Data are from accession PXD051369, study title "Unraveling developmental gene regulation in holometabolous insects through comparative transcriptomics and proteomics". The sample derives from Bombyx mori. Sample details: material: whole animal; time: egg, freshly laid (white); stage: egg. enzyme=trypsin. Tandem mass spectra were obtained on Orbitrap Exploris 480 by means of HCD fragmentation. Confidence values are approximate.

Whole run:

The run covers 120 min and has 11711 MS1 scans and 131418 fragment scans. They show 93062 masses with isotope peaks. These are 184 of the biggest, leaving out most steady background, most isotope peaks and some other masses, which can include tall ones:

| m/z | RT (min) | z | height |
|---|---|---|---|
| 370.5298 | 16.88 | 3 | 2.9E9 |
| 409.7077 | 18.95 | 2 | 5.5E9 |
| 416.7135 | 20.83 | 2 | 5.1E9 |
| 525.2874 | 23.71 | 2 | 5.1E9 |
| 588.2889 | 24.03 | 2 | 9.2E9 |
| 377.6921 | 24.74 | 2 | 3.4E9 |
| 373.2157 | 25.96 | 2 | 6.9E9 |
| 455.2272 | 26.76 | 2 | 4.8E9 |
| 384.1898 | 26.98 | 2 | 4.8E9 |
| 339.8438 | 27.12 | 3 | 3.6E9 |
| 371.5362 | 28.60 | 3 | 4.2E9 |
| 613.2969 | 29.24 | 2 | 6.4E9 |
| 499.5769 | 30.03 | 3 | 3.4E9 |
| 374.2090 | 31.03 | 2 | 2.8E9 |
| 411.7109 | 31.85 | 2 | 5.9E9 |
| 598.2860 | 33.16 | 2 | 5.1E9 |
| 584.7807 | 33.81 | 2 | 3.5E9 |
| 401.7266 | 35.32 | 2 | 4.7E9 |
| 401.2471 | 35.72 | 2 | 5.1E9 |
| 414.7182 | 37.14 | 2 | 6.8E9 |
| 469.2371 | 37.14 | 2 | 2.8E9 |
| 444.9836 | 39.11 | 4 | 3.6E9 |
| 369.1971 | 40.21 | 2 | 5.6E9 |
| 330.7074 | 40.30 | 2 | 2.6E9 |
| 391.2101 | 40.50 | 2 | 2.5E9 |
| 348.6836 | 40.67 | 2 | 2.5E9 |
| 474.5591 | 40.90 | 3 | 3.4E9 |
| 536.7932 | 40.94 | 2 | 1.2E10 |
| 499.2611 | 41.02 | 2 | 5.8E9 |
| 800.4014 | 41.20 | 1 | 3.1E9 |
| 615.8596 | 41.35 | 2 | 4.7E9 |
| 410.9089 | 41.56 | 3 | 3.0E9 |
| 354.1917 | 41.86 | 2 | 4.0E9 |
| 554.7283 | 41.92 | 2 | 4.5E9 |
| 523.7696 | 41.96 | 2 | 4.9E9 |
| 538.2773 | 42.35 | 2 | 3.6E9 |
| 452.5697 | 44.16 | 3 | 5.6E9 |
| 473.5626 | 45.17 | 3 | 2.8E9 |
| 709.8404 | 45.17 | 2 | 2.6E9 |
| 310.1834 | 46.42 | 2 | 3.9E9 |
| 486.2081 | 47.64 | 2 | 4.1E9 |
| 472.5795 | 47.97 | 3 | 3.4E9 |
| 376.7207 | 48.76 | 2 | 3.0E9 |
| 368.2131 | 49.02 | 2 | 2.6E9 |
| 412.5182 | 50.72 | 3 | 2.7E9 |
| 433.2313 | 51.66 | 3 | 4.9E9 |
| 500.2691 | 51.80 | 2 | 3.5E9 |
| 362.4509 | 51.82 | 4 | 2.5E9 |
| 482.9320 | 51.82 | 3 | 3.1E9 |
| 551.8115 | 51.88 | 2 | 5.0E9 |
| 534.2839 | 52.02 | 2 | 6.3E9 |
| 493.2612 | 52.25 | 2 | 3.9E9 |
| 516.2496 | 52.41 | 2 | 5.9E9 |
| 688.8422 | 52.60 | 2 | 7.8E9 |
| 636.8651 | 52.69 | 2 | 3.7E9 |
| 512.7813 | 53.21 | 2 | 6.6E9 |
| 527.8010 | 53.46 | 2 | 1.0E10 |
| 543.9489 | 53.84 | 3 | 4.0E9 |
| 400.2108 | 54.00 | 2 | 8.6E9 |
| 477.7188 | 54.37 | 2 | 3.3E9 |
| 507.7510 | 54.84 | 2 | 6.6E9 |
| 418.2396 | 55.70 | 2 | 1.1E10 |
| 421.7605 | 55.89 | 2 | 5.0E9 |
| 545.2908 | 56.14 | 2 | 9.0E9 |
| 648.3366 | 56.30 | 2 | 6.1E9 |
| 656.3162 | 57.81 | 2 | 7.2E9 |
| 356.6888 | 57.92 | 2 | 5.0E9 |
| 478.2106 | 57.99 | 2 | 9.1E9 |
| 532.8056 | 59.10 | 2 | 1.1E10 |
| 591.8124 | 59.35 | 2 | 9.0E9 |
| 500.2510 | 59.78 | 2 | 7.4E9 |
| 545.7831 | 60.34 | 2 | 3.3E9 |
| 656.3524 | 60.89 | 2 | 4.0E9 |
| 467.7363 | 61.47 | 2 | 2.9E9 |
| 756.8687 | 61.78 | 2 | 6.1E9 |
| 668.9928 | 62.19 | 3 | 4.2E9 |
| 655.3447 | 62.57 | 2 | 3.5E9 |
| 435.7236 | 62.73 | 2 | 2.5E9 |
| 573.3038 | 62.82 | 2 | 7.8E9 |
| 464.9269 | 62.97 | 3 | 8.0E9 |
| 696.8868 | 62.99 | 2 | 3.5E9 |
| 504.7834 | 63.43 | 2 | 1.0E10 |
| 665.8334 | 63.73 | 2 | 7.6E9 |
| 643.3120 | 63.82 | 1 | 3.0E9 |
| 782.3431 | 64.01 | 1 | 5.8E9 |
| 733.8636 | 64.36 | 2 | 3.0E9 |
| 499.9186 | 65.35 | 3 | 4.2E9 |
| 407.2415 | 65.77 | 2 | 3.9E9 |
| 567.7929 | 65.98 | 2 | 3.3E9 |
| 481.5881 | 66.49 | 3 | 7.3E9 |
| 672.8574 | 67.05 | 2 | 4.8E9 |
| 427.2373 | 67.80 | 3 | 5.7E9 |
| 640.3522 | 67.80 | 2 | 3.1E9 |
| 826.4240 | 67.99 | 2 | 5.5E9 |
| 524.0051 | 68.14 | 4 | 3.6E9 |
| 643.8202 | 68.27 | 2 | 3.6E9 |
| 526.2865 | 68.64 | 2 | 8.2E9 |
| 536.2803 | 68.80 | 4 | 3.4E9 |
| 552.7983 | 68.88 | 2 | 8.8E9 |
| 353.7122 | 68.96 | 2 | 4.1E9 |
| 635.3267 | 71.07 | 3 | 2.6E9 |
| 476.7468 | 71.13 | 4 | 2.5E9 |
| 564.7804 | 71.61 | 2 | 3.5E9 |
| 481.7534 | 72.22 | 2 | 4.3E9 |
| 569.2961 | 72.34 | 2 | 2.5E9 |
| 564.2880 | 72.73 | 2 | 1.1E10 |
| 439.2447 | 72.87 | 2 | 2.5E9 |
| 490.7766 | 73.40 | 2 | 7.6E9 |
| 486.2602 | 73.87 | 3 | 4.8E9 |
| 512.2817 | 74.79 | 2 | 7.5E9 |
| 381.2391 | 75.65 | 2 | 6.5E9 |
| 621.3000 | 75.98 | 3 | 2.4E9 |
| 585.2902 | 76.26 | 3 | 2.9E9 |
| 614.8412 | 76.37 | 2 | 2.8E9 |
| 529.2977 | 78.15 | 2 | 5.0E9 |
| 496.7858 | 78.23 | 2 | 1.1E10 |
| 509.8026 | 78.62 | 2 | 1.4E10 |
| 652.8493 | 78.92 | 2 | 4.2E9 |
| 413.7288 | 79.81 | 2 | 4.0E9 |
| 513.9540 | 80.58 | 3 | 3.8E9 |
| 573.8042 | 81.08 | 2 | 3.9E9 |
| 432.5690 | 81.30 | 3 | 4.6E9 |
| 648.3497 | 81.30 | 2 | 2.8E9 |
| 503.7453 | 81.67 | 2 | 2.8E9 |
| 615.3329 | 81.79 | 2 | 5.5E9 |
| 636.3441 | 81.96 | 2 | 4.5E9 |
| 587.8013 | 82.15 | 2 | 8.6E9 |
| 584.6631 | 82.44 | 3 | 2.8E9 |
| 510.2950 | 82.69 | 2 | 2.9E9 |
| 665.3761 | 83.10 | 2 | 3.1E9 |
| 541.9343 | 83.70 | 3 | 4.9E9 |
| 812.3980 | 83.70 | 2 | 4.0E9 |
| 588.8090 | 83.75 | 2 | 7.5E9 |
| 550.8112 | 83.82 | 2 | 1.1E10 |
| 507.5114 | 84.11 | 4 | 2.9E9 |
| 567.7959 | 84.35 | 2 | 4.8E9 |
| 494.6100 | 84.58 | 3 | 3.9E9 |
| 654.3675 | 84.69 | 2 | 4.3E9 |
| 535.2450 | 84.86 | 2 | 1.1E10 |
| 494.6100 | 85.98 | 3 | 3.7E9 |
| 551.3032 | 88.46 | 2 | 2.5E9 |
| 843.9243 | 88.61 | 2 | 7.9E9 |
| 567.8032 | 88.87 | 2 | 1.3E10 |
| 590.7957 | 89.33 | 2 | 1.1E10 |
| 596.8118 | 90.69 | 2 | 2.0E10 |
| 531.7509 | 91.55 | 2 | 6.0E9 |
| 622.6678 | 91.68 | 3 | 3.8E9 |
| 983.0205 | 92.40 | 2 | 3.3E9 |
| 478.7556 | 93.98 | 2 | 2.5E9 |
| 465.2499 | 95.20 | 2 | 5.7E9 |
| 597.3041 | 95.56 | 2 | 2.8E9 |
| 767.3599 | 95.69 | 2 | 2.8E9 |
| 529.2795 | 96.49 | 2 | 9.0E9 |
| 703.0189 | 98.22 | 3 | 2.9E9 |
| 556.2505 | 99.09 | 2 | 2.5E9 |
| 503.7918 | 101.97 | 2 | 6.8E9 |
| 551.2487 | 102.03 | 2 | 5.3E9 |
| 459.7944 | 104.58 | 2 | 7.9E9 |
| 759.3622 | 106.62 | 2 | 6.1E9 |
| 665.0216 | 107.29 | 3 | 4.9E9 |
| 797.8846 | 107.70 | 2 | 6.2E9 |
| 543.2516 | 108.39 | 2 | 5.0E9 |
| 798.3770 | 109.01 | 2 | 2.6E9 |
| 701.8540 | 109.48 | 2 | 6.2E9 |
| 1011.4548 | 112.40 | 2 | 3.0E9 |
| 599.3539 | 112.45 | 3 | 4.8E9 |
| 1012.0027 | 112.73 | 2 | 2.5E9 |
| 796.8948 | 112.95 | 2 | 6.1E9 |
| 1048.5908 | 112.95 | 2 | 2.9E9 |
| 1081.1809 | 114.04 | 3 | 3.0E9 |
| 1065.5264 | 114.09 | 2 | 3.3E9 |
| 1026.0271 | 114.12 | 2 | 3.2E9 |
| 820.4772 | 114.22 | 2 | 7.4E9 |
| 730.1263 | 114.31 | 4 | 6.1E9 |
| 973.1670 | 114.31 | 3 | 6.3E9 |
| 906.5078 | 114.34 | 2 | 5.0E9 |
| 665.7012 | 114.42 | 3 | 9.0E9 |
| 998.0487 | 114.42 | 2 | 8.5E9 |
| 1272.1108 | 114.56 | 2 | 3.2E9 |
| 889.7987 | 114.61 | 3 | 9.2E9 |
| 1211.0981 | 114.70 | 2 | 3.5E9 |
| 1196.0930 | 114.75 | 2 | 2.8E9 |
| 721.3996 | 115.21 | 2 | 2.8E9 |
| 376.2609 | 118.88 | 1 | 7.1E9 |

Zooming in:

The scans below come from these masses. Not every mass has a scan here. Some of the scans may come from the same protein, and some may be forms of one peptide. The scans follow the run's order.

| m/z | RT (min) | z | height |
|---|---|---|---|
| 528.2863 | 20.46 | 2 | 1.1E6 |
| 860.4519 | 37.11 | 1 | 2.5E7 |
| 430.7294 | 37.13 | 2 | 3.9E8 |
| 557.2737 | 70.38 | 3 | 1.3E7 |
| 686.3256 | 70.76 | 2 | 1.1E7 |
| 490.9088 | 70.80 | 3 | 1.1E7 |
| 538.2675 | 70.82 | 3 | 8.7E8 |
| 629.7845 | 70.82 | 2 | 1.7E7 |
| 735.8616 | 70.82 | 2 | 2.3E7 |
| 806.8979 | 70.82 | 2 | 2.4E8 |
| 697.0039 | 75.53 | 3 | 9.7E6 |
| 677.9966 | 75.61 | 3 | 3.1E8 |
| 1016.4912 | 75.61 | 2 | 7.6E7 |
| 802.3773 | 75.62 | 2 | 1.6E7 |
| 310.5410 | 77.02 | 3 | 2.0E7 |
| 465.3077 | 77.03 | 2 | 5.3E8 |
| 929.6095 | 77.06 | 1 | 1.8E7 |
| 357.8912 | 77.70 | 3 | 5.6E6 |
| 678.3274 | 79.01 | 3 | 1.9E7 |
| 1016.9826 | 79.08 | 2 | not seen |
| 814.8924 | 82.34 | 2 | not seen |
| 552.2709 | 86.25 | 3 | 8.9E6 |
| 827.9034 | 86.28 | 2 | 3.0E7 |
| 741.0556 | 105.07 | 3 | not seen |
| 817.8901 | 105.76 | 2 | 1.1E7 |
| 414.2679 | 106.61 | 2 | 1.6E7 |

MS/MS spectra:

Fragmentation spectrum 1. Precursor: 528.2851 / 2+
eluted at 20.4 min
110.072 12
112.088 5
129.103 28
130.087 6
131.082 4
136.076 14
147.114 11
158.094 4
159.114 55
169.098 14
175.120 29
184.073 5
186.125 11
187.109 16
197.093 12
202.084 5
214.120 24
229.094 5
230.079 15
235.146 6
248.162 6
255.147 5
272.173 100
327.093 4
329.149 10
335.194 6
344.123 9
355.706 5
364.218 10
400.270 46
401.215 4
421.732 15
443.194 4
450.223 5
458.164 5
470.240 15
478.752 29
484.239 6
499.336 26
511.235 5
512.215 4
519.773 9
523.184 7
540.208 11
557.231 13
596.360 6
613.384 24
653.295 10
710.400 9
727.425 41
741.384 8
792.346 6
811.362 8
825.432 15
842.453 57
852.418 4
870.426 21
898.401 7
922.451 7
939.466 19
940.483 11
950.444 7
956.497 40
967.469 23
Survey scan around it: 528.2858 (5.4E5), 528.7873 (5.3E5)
Match: VNDNNVKPR, 0.99
Fragment annotation: 112.09 immonium R-NH3, 158.09 y1-NH3, 175.12 y1, 186.13 a2, 197.09 b2-NH3, 202.08 internal ND-CO, 214.12 b2, 229.09 internal NN, 230.08 internal ND, 255.15 y2-NH3, 272.17 y2, 329.15 b3, 344.12 internal NDN, 355.71 y6-NH3^2, 364.22 y6^2, 400.27 y3, 421.73 y7^2, 443.19 b4, 458.16 internal NDNN, 470.24 y8-NH3^2, 478.75 y8^2, 499.34 y4, 519.77 precursor-NH3^2, 540.21 b5-NH3, 557.23 b5, 596.36 y5-NH3, 613.38 y5, 710.40 y6-NH3, 727.43 y6, 825.43 y7-NH3, 842.45 y7, 939.47 y8-NH3, 956.50 y8

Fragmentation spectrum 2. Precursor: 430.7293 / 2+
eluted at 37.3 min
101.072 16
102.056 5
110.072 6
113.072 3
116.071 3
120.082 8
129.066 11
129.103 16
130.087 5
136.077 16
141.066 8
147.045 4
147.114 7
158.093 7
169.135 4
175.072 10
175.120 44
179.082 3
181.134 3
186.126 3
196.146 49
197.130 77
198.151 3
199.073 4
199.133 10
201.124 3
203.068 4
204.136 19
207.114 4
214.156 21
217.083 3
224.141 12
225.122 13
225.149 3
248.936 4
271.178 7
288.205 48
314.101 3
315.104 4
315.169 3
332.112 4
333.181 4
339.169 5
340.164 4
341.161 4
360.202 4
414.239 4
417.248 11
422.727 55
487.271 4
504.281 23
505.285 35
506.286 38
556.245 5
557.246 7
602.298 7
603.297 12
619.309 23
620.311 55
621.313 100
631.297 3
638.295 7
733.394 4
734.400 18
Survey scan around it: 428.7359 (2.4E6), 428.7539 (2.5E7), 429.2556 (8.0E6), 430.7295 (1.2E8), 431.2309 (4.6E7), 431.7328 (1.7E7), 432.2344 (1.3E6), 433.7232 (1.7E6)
Match: QLDSEIR, 0.99
Fragment annotation: 101.07 a1, 102.06 immonium E, 158.09 y1-NH3, 175.12 y1, 214.16 a2, 224.14 b2-H2O, 225.12 b2-NH3, 271.18 y2-NH3, 288.21 y2, 314.10 internal DSE-H2O, 332.11 internal DSE, 339.17 b3-H2O, 417.25 y3, 504.28 y4, 619.31 y5

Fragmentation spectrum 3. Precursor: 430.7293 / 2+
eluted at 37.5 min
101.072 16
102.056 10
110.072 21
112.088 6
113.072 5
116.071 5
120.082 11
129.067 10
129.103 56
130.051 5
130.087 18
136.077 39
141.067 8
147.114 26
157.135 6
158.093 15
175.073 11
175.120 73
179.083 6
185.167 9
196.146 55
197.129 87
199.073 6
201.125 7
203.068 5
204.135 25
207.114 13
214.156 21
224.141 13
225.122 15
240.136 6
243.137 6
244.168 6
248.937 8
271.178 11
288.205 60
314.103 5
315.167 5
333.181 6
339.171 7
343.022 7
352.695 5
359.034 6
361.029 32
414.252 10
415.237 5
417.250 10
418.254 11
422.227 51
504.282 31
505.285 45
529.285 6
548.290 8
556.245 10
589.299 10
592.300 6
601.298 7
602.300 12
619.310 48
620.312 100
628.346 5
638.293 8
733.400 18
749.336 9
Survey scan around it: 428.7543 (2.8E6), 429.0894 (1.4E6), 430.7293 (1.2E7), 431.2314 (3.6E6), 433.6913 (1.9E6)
The same precursor as scan 2 and at about the same time. Shared peaks include that scan's y1, y2, y3, y4 and y5.
Match: QLDSEIR, 0.99
Fragment annotation: 101.07 a1, 102.06 immonium E, 112.09 immonium R-NH3, 158.09 y1-NH3, 175.12 y1, 214.16 a2, 224.14 b2-H2O, 225.12 b2-NH3, 271.18 y2-NH3, 288.21 y2, 339.17 b3-H2O, 417.25 y3, 504.28 y4, 601.30 y5-H2O, 619.31 y5

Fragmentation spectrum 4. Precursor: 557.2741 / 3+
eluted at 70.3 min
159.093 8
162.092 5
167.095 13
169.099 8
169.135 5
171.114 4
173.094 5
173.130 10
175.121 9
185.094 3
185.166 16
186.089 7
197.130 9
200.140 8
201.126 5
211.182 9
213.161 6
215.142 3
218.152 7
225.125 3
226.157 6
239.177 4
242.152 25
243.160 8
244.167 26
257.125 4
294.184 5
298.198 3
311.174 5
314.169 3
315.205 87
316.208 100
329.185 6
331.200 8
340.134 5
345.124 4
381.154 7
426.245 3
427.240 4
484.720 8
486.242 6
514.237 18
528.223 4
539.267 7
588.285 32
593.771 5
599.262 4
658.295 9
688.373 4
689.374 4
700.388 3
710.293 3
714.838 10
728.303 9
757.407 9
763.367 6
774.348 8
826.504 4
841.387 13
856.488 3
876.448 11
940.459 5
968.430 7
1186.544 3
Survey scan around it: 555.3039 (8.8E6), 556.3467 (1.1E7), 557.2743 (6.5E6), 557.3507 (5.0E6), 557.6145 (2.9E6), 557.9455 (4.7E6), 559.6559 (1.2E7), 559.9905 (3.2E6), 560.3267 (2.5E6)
Match: AAVLEAFH(cam)ADPC(cam)SPK, 0.90
Fragment annotation: 226.16 y2-H2O, 242.15 b3, 244.17 y2, 331.20 y3, 345.12 internal PC(cam)S, 381.15 internal H(cam)AD, 484.72 y8^2, 528.22 internal FH(cam)AD, 588.29 y5, 593.77 y10^2, 658.30 y11^2, 714.84 y12^2, 774.35 y7, 968.43 y8, 1186.54 y10

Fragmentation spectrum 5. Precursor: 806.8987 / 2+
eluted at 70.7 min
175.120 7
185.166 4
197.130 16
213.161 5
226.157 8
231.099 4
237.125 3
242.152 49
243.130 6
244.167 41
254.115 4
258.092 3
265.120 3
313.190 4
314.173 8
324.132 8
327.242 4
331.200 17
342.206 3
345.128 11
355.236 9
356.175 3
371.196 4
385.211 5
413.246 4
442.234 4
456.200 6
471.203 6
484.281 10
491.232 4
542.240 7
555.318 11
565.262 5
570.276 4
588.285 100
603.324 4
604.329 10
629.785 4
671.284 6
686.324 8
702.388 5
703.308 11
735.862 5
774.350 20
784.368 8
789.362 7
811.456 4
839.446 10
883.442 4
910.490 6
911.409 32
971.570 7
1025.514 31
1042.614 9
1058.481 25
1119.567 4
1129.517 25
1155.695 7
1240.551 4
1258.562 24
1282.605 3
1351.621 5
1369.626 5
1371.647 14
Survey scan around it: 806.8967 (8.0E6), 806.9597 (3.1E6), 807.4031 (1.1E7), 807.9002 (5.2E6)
Relative to scan 4, this peptide measures about 57.02 Da lighter. Shared peaks include scan 4's b3, y2, y3, y5 and y7. Moved by the same mass, divided by the ion's charge: that scan's y8 to 911.41, y10 to 1129.52, y10^2 to 565.26, y11^2 to 629.79, y12^2 to 686.32.
Match: AAVLEAFHADPC(cam)SPK, 0.99
Fragment annotation: 185.17 internal VL-CO, 213.16 internal VL, 226.16 y2-H2O, 242.15 b3, 244.17 y2, 258.09 internal PC(cam), 313.19 y3-H2O, 314.17 y3-NH3, 324.13 internal HAD, 327.24 a4, 331.20 y3, 342.21 internal VLE, 345.13 internal PC(cam)S, 355.24 b4, 356.18 internal AFH, 413.25 internal AVLE, 471.20 internal FHAD, 484.28 b5, 491.23 y4, 555.32 b6, 565.26 y10^2, 570.28 y5-H2O, 588.29 y5, 629.79 y11^2, 686.32 y12^2, 702.39 b7, 703.31 y6, 735.86 y13^2, 774.35 y7, 811.46 a8, 839.45 b8, 910.49 b9, 911.41 y8, 1025.51 b10, 1058.48 y9, 1129.52 y10, 1240.55 y11-H2O, 1258.56 y11, 1282.61 b12, 1351.62 b13-H2O, 1369.63 b13, 1371.65 y12

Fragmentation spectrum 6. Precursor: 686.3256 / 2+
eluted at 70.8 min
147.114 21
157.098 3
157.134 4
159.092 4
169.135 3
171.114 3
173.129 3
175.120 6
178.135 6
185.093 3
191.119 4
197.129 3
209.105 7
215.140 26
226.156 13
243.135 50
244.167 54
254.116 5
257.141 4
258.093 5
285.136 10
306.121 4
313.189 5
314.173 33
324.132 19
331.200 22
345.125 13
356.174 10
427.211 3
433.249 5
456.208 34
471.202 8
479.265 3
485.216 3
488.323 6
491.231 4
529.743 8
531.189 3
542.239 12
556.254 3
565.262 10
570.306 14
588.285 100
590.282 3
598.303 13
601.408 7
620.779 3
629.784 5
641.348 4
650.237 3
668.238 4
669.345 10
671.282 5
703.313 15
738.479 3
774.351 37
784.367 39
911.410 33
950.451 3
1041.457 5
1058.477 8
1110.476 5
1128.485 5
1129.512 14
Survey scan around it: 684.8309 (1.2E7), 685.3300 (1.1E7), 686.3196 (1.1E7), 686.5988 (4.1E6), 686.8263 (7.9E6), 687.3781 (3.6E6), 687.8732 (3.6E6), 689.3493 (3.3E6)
Compared with scan 5, this peptide measures about 241.15 Da lighter. The peaks in common include scan 5's y5, y6, y7, y8, y9, y10, y10^2 and y11^2. Moved by the same mass: scan 5's b5 to 243.14 (b2 here), b6 to 314.17 (b3 here), b8 to 598.30 (b5 here), b9 to 669.35 (b6 here), b10 to 784.37 (b7 here).
Match: LEAFHADPC(cam)SPK, 0.99
Fragment annotation: 147.11 y1, 157.10 internal SP-CO, 185.09 internal SP, 209.11 internal HA, 215.14 a2, 226.16 y2-H2O, 243.14 b2, 244.17 y2, 257.14 internal FH-CO, 258.09 internal PC(cam), 285.14 internal FH, 313.19 y3-H2O, 314.17 b3, 324.13 internal HAD, 331.20 y3, 345.13 internal PC(cam)S, 356.17 internal AFH, 427.21 internal AFHA, 456.21 y8^2, 471.20 internal FHAD, 485.22 internal EAFH, 491.23 y4, 529.74 y9^2, 556.25 y10-H2O^2, 565.26 y10^2, 570.31 a5, 588.29 y5, 598.30 b5, 620.78 y11-H2O^2, 629.78 y11^2, 641.35 a6, 669.35 b6, 703.31 y6, 774.35 y7, 784.37 b7, 911.41 y8, 1041.46 b9, 1058.48 y9, 1110.48 b10-H2O, 1128.49 b10, 1129.51 y10

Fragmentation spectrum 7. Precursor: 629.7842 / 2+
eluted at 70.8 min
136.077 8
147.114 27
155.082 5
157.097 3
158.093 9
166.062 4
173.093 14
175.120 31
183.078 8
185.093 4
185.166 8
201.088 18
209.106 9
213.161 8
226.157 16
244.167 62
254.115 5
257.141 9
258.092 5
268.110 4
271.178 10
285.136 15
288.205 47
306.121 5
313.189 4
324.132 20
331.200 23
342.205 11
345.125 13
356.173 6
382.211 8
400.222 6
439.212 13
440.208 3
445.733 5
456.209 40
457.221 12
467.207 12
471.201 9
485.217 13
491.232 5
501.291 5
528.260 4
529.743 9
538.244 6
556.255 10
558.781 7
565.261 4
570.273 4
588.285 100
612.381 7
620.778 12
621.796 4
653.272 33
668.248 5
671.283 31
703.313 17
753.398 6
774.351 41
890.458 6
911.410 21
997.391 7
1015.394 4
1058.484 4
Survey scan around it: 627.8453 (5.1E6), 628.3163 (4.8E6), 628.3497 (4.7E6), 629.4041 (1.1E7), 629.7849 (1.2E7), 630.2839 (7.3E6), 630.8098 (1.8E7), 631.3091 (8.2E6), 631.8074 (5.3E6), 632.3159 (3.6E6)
Against scan 6, this peptide measures about 113.08 Da lighter. Shared peaks include scan 6's y5, y6, y7, y8, y8^2, y9, y9^2 and y10^2. Shifted by that mass: that scan's b3 to 201.09 (b2 here), b5 to 485.22 (b4 here), b6 to 556.26 (b5 here), b7 to 671.28 (b6 here), b10 to 1015.39 (b9 here).
Match: EAFHADPC(cam)SPK, 0.99
Fragment annotation: 147.11 y1, 157.10 internal SP-CO, 173.09 a2, 183.08 b2-H2O, 185.09 internal SP, 201.09 b2, 209.11 internal HA, 226.16 y2-H2O, 244.17 y2, 257.14 internal FH-CO, 258.09 internal PC(cam), 285.14 internal FH, 313.19 y3-H2O, 324.13 internal HAD, 331.20 y3, 345.13 internal PC(cam)S, 356.17 internal AFH, 456.21 y8^2, 457.22 a4, 467.21 b4-H2O, 471.20 internal FHAD, 485.22 b4, 491.23 y4, 528.26 a5, 529.74 y9^2, 538.24 b5-H2O, 556.26 b5, 565.26 y10^2, 570.27 y5-H2O, 588.29 y5, 620.78 precursor-H2O^2, 653.27 b6-H2O, 671.28 b6, 703.31 y6, 774.35 y7, 911.41 y8, 997.39 b9-H2O, 1015.39 b9, 1058.48 y9

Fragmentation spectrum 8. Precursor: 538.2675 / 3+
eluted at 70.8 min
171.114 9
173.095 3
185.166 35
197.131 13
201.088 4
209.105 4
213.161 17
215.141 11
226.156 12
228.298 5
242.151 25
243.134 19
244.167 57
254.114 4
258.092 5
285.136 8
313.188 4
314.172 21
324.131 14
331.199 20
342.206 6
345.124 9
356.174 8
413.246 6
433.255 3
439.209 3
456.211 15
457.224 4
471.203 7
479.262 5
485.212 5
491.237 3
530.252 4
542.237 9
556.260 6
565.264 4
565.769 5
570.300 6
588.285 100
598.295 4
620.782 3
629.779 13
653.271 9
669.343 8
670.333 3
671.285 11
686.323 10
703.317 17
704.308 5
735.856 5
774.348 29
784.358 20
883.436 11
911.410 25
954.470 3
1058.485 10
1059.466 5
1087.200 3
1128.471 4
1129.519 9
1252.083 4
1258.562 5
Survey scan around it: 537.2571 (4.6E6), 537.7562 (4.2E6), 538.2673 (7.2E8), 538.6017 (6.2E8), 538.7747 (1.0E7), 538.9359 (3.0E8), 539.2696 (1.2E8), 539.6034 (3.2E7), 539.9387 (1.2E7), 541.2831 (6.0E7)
Same neutral mass as scan 5, at another charge and at about the same time. The peaks in common include scan 5's y8, y9, y10, y10^2, y11, y11^2, y12^2 and y13^2.
Match: AAVLEAFHADPC(cam)SPK, 0.99
Fragment annotation: 171.11 internal AV, 173.10 internal EA-CO, 185.17 internal VL-CO, 201.09 internal EA, 209.11 internal HA, 213.16 internal VL, 215.14 internal LE-CO, 226.16 y2-H2O, 242.15 b3, 243.13 internal LE, 244.17 y2, 258.09 internal PC(cam), 285.14 internal FH, 313.19 y3-H2O, 314.17 y3-NH3, 324.13 internal HAD, 331.20 y3, 342.21 internal VLE, 345.12 internal PC(cam)S, 356.17 internal AFH, 456.21 y8^2, 471.20 internal FHAD, 491.24 y4, 556.26 y10-H2O^2, 565.26 y10^2, 565.77 y10^2+i, 588.29 y5, 620.78 y11-H2O^2, 629.78 y11^2, 686.32 y12^2, 703.32 y6, 735.86 y13^2, 774.35 y7, 911.41 y8, 1058.49 y9, 1129.52 y10, 1258.56 y11

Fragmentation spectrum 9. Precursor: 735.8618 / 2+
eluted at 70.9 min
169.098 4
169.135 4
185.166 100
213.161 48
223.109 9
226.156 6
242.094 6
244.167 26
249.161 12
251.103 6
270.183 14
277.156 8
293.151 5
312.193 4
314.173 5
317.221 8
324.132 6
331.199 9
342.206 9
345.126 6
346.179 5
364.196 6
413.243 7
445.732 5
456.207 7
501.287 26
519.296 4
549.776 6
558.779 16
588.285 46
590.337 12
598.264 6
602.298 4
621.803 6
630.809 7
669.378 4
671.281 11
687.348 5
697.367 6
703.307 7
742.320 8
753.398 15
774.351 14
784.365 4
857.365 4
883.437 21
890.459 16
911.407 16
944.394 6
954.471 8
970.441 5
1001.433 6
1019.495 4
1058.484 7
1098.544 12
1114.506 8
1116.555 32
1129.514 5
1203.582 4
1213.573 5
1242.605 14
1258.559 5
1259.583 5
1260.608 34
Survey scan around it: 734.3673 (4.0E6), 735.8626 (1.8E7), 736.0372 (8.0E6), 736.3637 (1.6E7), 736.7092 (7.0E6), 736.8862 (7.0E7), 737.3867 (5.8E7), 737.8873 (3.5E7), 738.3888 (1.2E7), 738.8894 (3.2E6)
Against scan 6, the neutral mass is about 99.07 Da heavier. The peaks in common include that scan's y3, y5, y6, y7, y8, y8^2, y9 and y10. Moved by the same mass: that scan's b2 to 342.21 (b3 here), b3 to 413.24 (b4 here), b5 to 697.37 (b6 here), b7 to 883.44 (b8 here).
Match: VLEAFHADPC(cam)SPK, 0.99
Fragment annotation: 185.17 a2, 213.16 b2, 226.16 y2-H2O, 244.17 y2, 314.17 y3-NH3, 324.13 internal HAD, 331.20 y3, 342.21 b3, 345.13 internal PC(cam)S, 413.24 b4, 456.21 y8^2, 588.29 y5, 669.38 a6, 697.37 b6, 703.31 y6, 774.35 y7, 883.44 b8, 911.41 y8, 1058.48 y9, 1129.51 y10, 1258.56 y11

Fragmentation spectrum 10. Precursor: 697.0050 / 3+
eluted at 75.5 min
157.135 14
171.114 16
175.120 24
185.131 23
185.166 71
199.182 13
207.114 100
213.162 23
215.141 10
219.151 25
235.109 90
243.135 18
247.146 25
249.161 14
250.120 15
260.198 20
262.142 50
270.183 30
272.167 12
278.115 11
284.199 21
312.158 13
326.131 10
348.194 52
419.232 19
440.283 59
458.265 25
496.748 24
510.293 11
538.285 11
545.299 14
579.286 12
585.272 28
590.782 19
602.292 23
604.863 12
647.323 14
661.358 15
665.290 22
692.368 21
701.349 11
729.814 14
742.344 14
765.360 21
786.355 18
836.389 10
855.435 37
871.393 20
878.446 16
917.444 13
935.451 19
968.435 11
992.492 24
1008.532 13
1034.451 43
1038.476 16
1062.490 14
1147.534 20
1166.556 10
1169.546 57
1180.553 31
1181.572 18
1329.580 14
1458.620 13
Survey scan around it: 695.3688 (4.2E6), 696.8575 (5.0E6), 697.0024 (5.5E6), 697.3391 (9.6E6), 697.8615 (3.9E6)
Match: AYLAVIEC(cam)PC(cam)GH(cam)SANEIK, 0.70
Fragment annotation: 207.11 a2, 235.11 b2, 260.20 y2, 284.20 internal LAV, 348.19 b3, 419.23 b4, 585.27 y10^2, 661.36 y6, 665.29 y11^2, 729.81 y12^2, 786.36 y13^2, 855.44 y7, 1169.55 y10, 1329.58 y11, 1458.62 y12

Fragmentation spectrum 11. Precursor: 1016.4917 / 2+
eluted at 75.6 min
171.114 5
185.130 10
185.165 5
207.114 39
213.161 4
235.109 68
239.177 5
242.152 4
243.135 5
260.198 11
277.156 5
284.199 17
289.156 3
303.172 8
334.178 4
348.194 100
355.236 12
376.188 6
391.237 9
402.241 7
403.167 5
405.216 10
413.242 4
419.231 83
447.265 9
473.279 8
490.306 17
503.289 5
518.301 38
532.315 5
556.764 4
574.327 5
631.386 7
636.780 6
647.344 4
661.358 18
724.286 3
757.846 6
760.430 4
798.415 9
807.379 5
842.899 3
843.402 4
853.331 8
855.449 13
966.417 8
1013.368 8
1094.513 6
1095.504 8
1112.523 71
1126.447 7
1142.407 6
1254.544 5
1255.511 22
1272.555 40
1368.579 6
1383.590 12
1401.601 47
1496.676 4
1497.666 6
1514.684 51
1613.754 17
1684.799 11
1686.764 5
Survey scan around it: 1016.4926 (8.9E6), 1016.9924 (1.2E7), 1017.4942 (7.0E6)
Match: AYLAVIEC(cam)PC(cam)GHSANEIK, 0.99
Fragment annotation: 171.11 internal AV, 185.13 internal LA, 185.17 internal VI-CO, 207.11 a2, 213.16 internal VI, 235.11 b2, 243.14 internal IE, 260.20 y2, 277.16 internal YL, 284.20 internal LAV, 348.19 b3, 391.24 a4, 403.17 internal IEC(cam), 413.24 internal AVIE, 419.23 b4, 447.27 internal YLAV, 490.31 a5, 503.29 y4, 518.30 b5, 556.76 y10^2, 574.33 y5, 631.39 b6, 636.78 y11^2, 661.36 y6, 757.85 y13^2, 760.43 b7, 798.42 y7, 807.38 y14^2, 842.90 y15^2, 843.40 y15^2+i, 1094.51 y10-H2O, 1095.50 y10-NH3, 1112.52 y10, 1254.54 y11-H2O, 1272.56 y11, 1383.59 y12-H2O, 1401.60 y12, 1496.68 y13-H2O, 1497.67 y13-NH3, 1514.68 y13, 1613.75 y14, 1684.80 y15

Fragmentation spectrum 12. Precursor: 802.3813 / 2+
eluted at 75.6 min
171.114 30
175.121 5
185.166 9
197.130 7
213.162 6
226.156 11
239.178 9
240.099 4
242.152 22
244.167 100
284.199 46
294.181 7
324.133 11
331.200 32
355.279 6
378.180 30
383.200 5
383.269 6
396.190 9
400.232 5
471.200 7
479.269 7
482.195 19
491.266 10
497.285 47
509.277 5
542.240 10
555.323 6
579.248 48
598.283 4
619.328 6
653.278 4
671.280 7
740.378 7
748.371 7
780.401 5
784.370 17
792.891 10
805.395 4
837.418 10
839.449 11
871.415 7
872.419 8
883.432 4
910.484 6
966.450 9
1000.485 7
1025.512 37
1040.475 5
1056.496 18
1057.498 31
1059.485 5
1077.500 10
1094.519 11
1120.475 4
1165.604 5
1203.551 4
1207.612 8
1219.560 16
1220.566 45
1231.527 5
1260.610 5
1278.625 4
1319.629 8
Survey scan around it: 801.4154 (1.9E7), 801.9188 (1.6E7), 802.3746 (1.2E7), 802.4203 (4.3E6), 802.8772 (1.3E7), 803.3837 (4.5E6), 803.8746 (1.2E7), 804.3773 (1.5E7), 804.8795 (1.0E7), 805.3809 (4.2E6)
Compared with scan 8, this peptide measures about 9.03 Da lighter. Recurring here: scan 8's b3, y2 and y3. Shifted by that mass: that scan's y4 to 482.20, y5 to 579.25, y10 to 1120.48.
Match: AAVLEAFHADPC(triox)SPK, 0.90
Fragment annotation: 226.16 y2-H2O, 242.15 b3, 244.17 y2, 284.20 internal AVL, 324.13 internal HAD, 331.20 y3, 471.20 internal FHAD, 482.20 y4, 555.32 b6, 579.25 y5, 839.45 b8, 910.48 b9, 1025.51 b10, 1120.48 y10

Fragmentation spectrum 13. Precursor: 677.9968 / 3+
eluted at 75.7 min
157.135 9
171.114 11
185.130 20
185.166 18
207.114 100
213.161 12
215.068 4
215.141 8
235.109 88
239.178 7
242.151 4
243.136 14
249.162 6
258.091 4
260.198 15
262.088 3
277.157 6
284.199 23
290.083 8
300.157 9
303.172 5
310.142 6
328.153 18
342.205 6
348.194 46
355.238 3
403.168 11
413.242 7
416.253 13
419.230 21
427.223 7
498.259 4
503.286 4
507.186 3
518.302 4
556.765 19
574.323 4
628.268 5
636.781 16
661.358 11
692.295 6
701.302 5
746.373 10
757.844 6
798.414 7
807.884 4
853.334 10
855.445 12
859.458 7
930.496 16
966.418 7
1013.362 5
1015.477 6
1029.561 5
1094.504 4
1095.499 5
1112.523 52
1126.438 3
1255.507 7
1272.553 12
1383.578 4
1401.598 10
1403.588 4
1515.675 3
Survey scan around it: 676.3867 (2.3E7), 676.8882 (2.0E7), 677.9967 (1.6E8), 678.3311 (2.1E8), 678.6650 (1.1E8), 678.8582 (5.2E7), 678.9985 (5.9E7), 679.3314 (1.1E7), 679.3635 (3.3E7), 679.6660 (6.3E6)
Same neutral mass as scan 11, at another charge and at about the same time. The peaks in common include scan 11's y6, y7, y10, y10^2, y11, y11^2, y12 and y13^2.
Match: AYLAVIEC(cam)PC(cam)GHSANEIK, 0.99
Fragment annotation: 157.14 internal LA-CO, 171.11 internal AV, 185.13 internal LA, 185.17 internal VI-CO, 207.11 a2, 213.16 internal VI, 215.14 internal IE-CO, 235.11 b2, 243.14 internal IE, 249.16 internal YL-CO, 258.09 internal C(cam)P, 260.20 y2, 262.09 internal EC(cam)-CO, 277.16 internal YL, 284.20 internal LAV, 290.08 internal EC(cam), 342.21 internal VIE, 348.19 b3, 403.17 internal IEC(cam), 413.24 internal AVIE, 419.23 b4, 503.29 y4, 518.30 b5, 556.77 y10^2, 574.32 y5, 628.27 y11-NH3^2, 636.78 y11^2, 661.36 y6, 692.30 y12-H2O^2, 701.30 y12^2, 757.84 y13^2, 798.41 y7, 855.45 y8, 1015.48 y9, 1094.50 y10-H2O, 1095.50 y10-NH3, 1112.52 y10, 1272.55 y11, 1383.58 y12-H2O, 1401.60 y12

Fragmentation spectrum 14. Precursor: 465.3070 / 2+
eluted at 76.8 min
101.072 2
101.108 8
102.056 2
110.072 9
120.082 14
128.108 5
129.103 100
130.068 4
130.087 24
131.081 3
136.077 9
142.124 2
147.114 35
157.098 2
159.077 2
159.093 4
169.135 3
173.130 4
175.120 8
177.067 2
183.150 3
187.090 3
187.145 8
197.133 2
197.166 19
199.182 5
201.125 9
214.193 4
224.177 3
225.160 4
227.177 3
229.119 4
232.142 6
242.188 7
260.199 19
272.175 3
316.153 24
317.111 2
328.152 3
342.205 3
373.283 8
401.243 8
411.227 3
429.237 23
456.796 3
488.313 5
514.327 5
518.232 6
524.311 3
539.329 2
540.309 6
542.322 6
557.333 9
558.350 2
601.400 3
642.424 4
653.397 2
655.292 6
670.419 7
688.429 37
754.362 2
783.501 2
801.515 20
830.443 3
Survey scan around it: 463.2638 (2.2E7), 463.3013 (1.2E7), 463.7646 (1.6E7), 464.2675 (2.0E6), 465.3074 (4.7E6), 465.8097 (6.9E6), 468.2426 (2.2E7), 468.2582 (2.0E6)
Match: KISLDILK, 0.90; or KLSLDLLK, 0.05
The I/L forms fit the peaks equally well.
Fragment annotation (first sequence): 101.11 a1, 129.10 y1-H2O, 130.09 y1-NH3, 147.11 y1, 214.19 a2, 224.18 b2-H2O, 225.16 b2-NH3, 242.19 b2, 260.20 y2, 316.15 internal SLD, 342.21 internal LDI, 373.28 y3, 429.24 internal ISLD, 456.80 precursor-NH3^2, 488.31 y4, 540.31 b5-NH3, 557.33 b5, 601.40 y5, 642.42 a6, 653.40 b6-NH3, 670.42 b6, 688.43 y6, 783.50 b7, 801.52 y7

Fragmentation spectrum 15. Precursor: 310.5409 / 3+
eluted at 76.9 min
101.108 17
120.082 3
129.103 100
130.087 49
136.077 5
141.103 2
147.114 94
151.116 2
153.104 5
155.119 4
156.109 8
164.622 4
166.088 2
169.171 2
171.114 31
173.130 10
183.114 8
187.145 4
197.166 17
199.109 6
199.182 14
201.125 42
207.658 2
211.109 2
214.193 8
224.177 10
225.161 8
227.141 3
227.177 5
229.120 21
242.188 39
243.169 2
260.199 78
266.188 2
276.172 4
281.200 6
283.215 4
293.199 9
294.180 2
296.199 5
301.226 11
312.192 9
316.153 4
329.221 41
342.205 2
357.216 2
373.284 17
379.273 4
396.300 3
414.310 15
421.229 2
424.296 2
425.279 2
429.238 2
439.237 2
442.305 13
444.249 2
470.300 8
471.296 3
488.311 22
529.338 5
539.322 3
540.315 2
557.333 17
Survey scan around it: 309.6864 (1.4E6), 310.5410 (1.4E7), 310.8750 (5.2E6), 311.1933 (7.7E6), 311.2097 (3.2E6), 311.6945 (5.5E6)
Same neutral mass as scan 14, in a different charge state and at about the same time. Shared peaks include scan 14's b2, b5, y1, y2, y3 and y4.
Match: KISLDILK, 0.90; or KLSLDLLK, 0.05
The I/L forms fit the peaks equally well.
Fragment annotation (first sequence): 101.11 a1, 129.10 y1-H2O, 130.09 y1-NH3, 147.11 y1, 156.11 b3-H2O^2, 173.13 internal IS-CO, 183.11 internal IS-H2O, 187.15 y3^2, 199.18 internal IL-CO, 201.13 internal IS, 214.19 a2, 224.18 b2-H2O, 225.16 b2-NH3, 227.18 internal IL, 229.12 internal LD, 242.19 b2, 243.17 y2-NH3, 260.20 y2, 301.23 a3, 312.19 b3-NH3, 316.15 internal SLD, 329.22 b3, 342.21 internal LDI, 373.28 y3, 414.31 a4, 424.30 b4-H2O, 425.28 b4-NH3, 429.24 internal ISLD, 442.31 b4, 470.30 y4-H2O, 488.31 y4, 529.34 a5, 539.32 b5-H2O, 557.33 b5

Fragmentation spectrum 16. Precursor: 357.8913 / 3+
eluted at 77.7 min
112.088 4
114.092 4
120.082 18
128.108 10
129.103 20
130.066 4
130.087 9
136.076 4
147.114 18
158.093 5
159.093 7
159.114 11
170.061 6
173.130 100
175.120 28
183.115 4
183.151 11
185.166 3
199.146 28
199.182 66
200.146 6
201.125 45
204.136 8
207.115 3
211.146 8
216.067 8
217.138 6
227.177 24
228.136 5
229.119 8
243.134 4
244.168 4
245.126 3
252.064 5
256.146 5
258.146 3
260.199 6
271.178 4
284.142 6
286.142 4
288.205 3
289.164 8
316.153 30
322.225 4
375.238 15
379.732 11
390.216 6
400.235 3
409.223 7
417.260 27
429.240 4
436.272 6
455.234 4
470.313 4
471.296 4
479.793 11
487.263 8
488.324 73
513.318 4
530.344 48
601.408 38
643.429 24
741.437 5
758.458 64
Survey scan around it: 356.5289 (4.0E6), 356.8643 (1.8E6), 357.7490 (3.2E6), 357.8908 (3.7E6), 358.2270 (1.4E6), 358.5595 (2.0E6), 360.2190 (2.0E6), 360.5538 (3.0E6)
Match: ISLDILKNR, 0.99
Fragment annotation: 112.09 immonium R-NH3, 158.09 y1-NH3, 173.13 a2, 175.12 y1, 183.12 b2-H2O, 199.18 internal IL-CO, 201.13 b2, 227.18 internal IL, 229.12 internal LD, 289.16 y2, 316.15 internal SLD, 379.73 y6^2, 400.24 y3-NH3, 417.26 y3, 429.24 b4, 436.27 y7^2, 479.79 y8^2, 513.32 y4-NH3, 530.34 y4, 643.43 y5, 741.44 y6-NH3, 758.46 y6

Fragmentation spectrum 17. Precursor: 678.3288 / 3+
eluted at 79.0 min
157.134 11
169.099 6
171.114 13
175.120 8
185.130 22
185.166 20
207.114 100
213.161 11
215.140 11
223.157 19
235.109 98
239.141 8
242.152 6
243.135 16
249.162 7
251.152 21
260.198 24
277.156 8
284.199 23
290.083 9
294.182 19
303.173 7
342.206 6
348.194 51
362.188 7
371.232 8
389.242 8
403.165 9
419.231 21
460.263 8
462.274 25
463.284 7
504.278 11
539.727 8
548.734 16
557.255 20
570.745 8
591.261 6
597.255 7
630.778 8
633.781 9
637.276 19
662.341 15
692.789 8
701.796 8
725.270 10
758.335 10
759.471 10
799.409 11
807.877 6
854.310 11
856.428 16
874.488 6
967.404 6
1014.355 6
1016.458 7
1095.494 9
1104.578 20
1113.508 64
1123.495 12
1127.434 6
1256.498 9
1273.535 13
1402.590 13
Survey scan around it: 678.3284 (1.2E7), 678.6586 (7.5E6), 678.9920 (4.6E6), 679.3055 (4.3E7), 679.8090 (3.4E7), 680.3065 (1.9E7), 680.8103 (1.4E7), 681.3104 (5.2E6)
Against scan 11, the neutral mass is about 1.00 Da heavier. Recurring here: scan 11's b2, b3, b4 and y2. Shifted by that mass, divided by the ion's charge: scan 11's y4 to 504.28, y6 to 662.34, y7 to 799.41, y10 to 1113.51, y10^2 to 557.26.
Match: AYLAVIEC(cam)PC(cam)GHSAN(deam)EIK, 0.90
Fragment annotation: 157.13 internal LA-CO, 171.11 internal AV, 185.13 internal LA, 185.17 internal VI-CO, 207.11 a2, 213.16 internal VI, 215.14 internal IE-CO, 235.11 b2, 243.14 internal IE, 249.16 internal YL-CO, 260.20 y2, 277.16 internal YL, 284.20 internal LAV, 290.08 internal EC(cam), 342.21 internal VIE, 348.19 b3, 371.23 y3-H2O, 389.24 y3, 403.17 internal IEC(cam), 419.23 b4, 504.28 y4, 548.73 y10-NH3^2, 557.26 y10^2, 637.28 y11^2, 662.34 y6, 692.79 y12-H2O^2, 701.80 y12^2, 758.34 y13^2, 799.41 y7, 807.88 y14^2, 856.43 y8, 1016.46 y9, 1095.49 y10-H2O, 1113.51 y10, 1256.50 y11-NH3, 1273.54 y11, 1402.59 y12

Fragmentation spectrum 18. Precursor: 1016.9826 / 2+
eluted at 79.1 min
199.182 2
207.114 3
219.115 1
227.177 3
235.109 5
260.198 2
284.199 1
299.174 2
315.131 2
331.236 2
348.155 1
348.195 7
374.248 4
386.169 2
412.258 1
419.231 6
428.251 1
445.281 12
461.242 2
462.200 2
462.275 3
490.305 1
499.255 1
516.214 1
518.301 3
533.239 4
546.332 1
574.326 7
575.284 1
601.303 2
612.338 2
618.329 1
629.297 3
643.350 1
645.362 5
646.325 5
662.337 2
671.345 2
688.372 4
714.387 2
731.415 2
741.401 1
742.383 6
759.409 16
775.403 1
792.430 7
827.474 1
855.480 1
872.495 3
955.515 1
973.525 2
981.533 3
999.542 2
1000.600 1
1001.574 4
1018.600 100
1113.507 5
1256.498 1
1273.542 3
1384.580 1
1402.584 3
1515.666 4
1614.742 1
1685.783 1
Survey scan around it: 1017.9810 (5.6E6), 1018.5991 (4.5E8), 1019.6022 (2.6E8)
Same neutral mass as scan 17, at another charge and at about the same time. Recurring here: that scan's b2, b3, b4, y2, y6, y10, y11 and y12.
Match: AYLAVIEC(cam)PC(cam)GHSAN(deam)EIK, 0.50
Fragment annotation: 207.11 a2, 235.11 b2, 260.20 y2, 348.20 b3, 419.23 b4, 490.31 a5, 518.30 b5, 662.34 y6, 1113.51 y10, 1256.50 y11-NH3, 1273.54 y11, 1384.58 y12-H2O, 1402.58 y12, 1515.67 y13, 1614.74 y14, 1685.78 y15

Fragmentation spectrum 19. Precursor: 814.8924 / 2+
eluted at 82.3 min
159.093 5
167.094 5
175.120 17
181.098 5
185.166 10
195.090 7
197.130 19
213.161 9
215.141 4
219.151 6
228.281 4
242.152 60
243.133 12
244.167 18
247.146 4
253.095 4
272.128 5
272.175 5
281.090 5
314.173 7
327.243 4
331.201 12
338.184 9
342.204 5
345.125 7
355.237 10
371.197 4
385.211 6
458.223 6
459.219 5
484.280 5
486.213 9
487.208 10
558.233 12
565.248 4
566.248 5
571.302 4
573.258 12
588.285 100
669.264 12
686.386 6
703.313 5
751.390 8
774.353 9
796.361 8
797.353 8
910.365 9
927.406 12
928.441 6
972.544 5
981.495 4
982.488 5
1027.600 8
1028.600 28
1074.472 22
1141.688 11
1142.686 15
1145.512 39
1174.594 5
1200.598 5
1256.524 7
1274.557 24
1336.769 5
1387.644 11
Relative to scan 5, the neutral mass is about 15.99 Da heavier. The peaks in common include scan 5's b3, b4, b5, y2, y3, y5, y6 and y7. Moved by the same mass, divided by the ion's charge: scan 5's y8 to 927.41, y9 to 1074.47, y10 to 1145.51, y10^2 to 573.26, y11 to 1274.56.
Match: AAVLEAFH(ox)ADPC(cam)SPK, 0.90
Fragment annotation: 185.17 internal VL-CO, 213.16 internal VL, 242.15 b3, 244.17 y2, 314.17 y3-NH3, 327.24 a4, 331.20 y3, 342.20 internal VLE, 345.13 internal PC(cam)S, 355.24 b4, 484.28 b5, 573.26 y10^2, 588.29 y5, 703.31 y6, 774.35 y7, 927.41 y8, 1074.47 y9, 1145.51 y10, 1274.56 y11, 1387.64 y12

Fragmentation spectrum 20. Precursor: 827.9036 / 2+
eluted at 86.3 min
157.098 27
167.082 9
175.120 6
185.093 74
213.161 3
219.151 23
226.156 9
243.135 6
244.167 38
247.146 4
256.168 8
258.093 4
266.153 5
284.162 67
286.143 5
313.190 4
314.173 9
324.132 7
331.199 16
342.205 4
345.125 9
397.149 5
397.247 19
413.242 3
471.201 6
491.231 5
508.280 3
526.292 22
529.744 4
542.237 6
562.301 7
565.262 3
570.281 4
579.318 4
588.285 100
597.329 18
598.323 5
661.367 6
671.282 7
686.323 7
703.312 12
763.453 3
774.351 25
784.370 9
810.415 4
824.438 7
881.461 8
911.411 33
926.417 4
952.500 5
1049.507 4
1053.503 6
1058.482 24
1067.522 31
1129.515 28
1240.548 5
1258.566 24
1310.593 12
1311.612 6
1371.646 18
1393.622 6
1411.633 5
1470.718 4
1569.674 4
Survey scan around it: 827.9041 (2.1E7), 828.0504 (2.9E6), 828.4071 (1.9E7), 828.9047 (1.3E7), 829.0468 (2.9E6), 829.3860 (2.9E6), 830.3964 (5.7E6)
Relative to scan 4, this peptide measures about 15.01 Da lighter. Shared peaks include scan 4's y2, y3, y5 and y7.
Match: (ac)-AAVLEAFHADPC(cam)SPK, 0.85
Fragment annotation: 157.10 a2, 167.08 b2-H2O, 185.09 b2, 213.16 internal VL, 226.16 y2-H2O, 243.14 internal LE, 244.17 y2, 256.17 a3, 258.09 internal PC(cam), 266.15 b3-H2O, 284.16 b3, 313.19 y3-H2O, 314.17 y3-NH3, 324.13 internal HAD, 331.20 y3, 342.21 internal VLE, 345.13 internal PC(cam)S, 397.25 b4, 413.24 internal AVLE, 471.20 internal FHAD, 491.23 y4, 508.28 b5-H2O, 526.29 b5, 529.74 y9^2, 565.26 y10^2, 579.32 b6-H2O, 588.29 y5, 597.33 b6, 686.32 y12^2, 703.31 y6, 774.35 y7, 881.46 b8, 911.41 y8, 952.50 b9, 1049.51 b10-H2O, 1058.48 y9, 1067.52 b10, 1129.52 y10, 1240.55 y11-H2O, 1258.57 y11, 1371.65 y12, 1393.62 b13-H2O, 1411.63 b13, 1470.72 y13

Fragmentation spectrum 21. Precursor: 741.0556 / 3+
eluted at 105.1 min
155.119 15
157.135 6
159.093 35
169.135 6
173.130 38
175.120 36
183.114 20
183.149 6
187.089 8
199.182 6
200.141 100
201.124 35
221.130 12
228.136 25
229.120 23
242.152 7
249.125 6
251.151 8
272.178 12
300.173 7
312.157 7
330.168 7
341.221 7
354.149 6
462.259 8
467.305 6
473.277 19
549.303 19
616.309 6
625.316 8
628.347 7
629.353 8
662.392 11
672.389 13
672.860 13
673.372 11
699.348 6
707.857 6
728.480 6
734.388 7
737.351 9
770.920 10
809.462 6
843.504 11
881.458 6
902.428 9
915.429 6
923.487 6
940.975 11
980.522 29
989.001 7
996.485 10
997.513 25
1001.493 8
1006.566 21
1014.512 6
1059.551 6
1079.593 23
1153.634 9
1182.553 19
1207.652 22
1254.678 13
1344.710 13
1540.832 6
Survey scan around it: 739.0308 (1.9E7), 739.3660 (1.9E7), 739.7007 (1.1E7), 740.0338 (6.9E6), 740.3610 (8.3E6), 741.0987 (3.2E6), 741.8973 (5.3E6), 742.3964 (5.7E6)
Match: NLLD(-h2o)NEPVHQVGNFISSSLR, 0.60; or NLLDNE(-h2o)PVHQVGNFISSSLR, 0.25
Localization is not certain.
Fragment annotation (first sequence): 173.13 internal IS-CO, 175.12 y1, 183.11 internal IS-H2O, 200.14 a2, 201.12 internal IS, 228.14 b2, 341.22 b3, 462.26 y8^2, 549.30 y5, 662.39 y6, 672.86 y12^2, 770.92 y14^2, 809.46 y7, 940.98 y17^2, 980.52 y9, 989.00 y18-NH3^2, 997.51 y18^2, 1014.51 b9, 1079.59 y10, 1207.65 y11, 1344.71 y12, 1540.83 y14

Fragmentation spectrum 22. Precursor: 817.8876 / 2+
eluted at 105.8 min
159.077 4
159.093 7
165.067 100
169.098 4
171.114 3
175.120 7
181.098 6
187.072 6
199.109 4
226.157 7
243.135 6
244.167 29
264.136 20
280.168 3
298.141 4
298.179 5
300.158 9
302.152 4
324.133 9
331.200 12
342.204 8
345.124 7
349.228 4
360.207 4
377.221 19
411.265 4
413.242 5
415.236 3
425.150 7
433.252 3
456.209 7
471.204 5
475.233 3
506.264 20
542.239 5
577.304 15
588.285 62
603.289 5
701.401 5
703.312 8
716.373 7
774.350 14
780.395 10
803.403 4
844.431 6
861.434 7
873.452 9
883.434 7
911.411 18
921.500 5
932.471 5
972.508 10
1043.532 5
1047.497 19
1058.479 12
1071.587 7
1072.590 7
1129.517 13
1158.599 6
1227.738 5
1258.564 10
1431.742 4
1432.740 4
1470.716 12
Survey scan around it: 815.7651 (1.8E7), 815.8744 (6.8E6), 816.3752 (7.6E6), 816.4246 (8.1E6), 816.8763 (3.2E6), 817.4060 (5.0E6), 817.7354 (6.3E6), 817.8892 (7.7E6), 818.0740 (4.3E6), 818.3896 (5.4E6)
Match: none found

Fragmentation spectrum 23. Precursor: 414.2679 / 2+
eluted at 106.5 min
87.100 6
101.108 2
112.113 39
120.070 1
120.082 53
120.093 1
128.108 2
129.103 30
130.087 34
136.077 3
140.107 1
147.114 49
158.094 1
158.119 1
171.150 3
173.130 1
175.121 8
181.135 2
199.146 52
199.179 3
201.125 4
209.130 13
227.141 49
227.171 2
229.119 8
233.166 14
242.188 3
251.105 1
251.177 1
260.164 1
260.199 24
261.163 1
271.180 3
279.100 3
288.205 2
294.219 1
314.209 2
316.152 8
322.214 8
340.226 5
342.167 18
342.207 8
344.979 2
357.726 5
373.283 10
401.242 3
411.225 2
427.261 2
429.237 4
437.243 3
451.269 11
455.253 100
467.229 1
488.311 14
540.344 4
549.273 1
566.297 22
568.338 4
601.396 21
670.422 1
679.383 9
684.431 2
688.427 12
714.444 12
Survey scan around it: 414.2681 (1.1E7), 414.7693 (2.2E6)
Relative to scan 14, the neutral mass is about 102.08 Da lighter. Shared peaks include that scan's y1, y2, y3, y4, y5 and y6. Shifted by that mass: scan 14's b2 to 140.11 (b1 here), b5 to 455.25 (b4 here), b6 to 568.34 (b5 here).
Match: (+26)-ISLDILK, 0.90
Fragment annotation: 101.11 immonium K, 112.11 a1, 129.10 y1-H2O, 130.09 y1-NH3, 140.11 b1, 147.11 y1, 173.13 internal SL-CO, 199.15 a2, 201.13 internal SL, 209.13 b2-H2O, 227.14 b2, 229.12 internal LD, 242.19 y2-H2O, 260.20 y2, 316.15 internal SLD, 322.21 b3-H2O, 340.23 b3, 342.21 internal LDI, 373.28 y3, 427.26 a4, 429.24 internal SLDI, 437.24 b4-H2O, 455.25 b4, 488.31 y4, 540.34 a5, 568.34 b5, 601.40 y5, 670.42 y6-H2O, 688.43 y6

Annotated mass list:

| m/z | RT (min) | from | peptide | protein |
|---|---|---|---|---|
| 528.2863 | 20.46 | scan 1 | VNDNNVKPR | Apolipophorins (A0A8R2AKU9) |
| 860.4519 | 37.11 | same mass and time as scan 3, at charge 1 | QLDSEIR | Apolipophorins (A0A8R2AKU9) |
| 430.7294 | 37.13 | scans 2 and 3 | QLDSEIR | Apolipophorins (A0A8R2AKU9) |
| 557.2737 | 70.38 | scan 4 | AAVLEAFH(cam)ADPC(cam)SPK | Apolipophorins (A0A8R2AKU9) |
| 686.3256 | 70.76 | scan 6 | LEAFHADPC(cam)SPK | Apolipophorins (A0A8R2AKU9) |
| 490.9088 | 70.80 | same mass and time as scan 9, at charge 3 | VLEAFHADPC(cam)SPK | Apolipophorins (A0A8R2AKU9) |
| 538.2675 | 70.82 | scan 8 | AAVLEAFHADPC(cam)SPK | Apolipophorins (A0A8R2AKU9) |
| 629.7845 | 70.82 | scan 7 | EAFHADPC(cam)SPK | Apolipophorins (A0A8R2AKU9) |
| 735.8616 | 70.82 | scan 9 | VLEAFHADPC(cam)SPK | Apolipophorins (A0A8R2AKU9) |
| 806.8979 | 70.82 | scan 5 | AAVLEAFHADPC(cam)SPK | Apolipophorins (A0A8R2AKU9) |
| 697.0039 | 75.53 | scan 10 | AYLAVIEC(cam)PC(cam)GH(cam)SANEIK (uncertain) | Apolipophorins (A0A8R2AKU9), if the peptide is right |
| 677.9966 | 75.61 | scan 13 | AYLAVIEC(cam)PC(cam)GHSANEIK | Apolipophorins (A0A8R2AKU9) |
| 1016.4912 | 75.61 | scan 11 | AYLAVIEC(cam)PC(cam)GHSANEIK | Apolipophorins (A0A8R2AKU9) |
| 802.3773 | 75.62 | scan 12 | AAVLEAFHADPC(triox)SPK | Apolipophorins (A0A8R2AKU9) |
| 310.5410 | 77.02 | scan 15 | KISLDILK | Apolipophorins (A0A8R2AKU9) |
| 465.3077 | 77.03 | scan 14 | KISLDILK | Apolipophorins (A0A8R2AKU9) |
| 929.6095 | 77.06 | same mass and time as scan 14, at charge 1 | KISLDILK | Apolipophorins (A0A8R2AKU9) |
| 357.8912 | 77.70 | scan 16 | ISLDILKNR | Apolipophorins (A0A8R2AKU9) |
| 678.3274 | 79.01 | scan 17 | AYLAVIEC(cam)PC(cam)GHSAN(deam)EIK | Apolipophorins (A0A8R2AKU9) |
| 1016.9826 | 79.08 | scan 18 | AYLAVIEC(cam)PC(cam)GHSAN(deam)EIK (uncertain) | Apolipophorins (A0A8R2AKU9), if the peptide is right |
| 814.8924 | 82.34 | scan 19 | AAVLEAFH(ox)ADPC(cam)SPK | Apolipophorins (A0A8R2AKU9) |
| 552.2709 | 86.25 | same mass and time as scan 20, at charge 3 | (ac)-AAVLEAFHADPC(cam)SPK | Apolipophorins (A0A8R2AKU9) |
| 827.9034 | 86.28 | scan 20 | (ac)-AAVLEAFHADPC(cam)SPK | Apolipophorins (A0A8R2AKU9) |
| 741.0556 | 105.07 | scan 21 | NLLD(-h2o)NEPVHQVGNFISSSLR (site uncertain) | Apolipophorins (A0A8R2AKU9) |
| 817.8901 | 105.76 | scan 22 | unassigned | - |
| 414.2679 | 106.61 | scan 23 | (+26)-ISLDILK | Apolipophorins (A0A8R2AKU9) |

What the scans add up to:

- Scans 1, 2, 3, 4, 5, 6, 7, 8, 9, 11, 12, 13, 14, 15, 16, 17, 19, 20, 21 and 23: 11 peptides of Apolipophorins (A0A8R2AKU9). These scans cover residues 487-495, 498-512, 515-531 and 534-571 of its 3314 residues. Scans 10 and 18 may belong here too.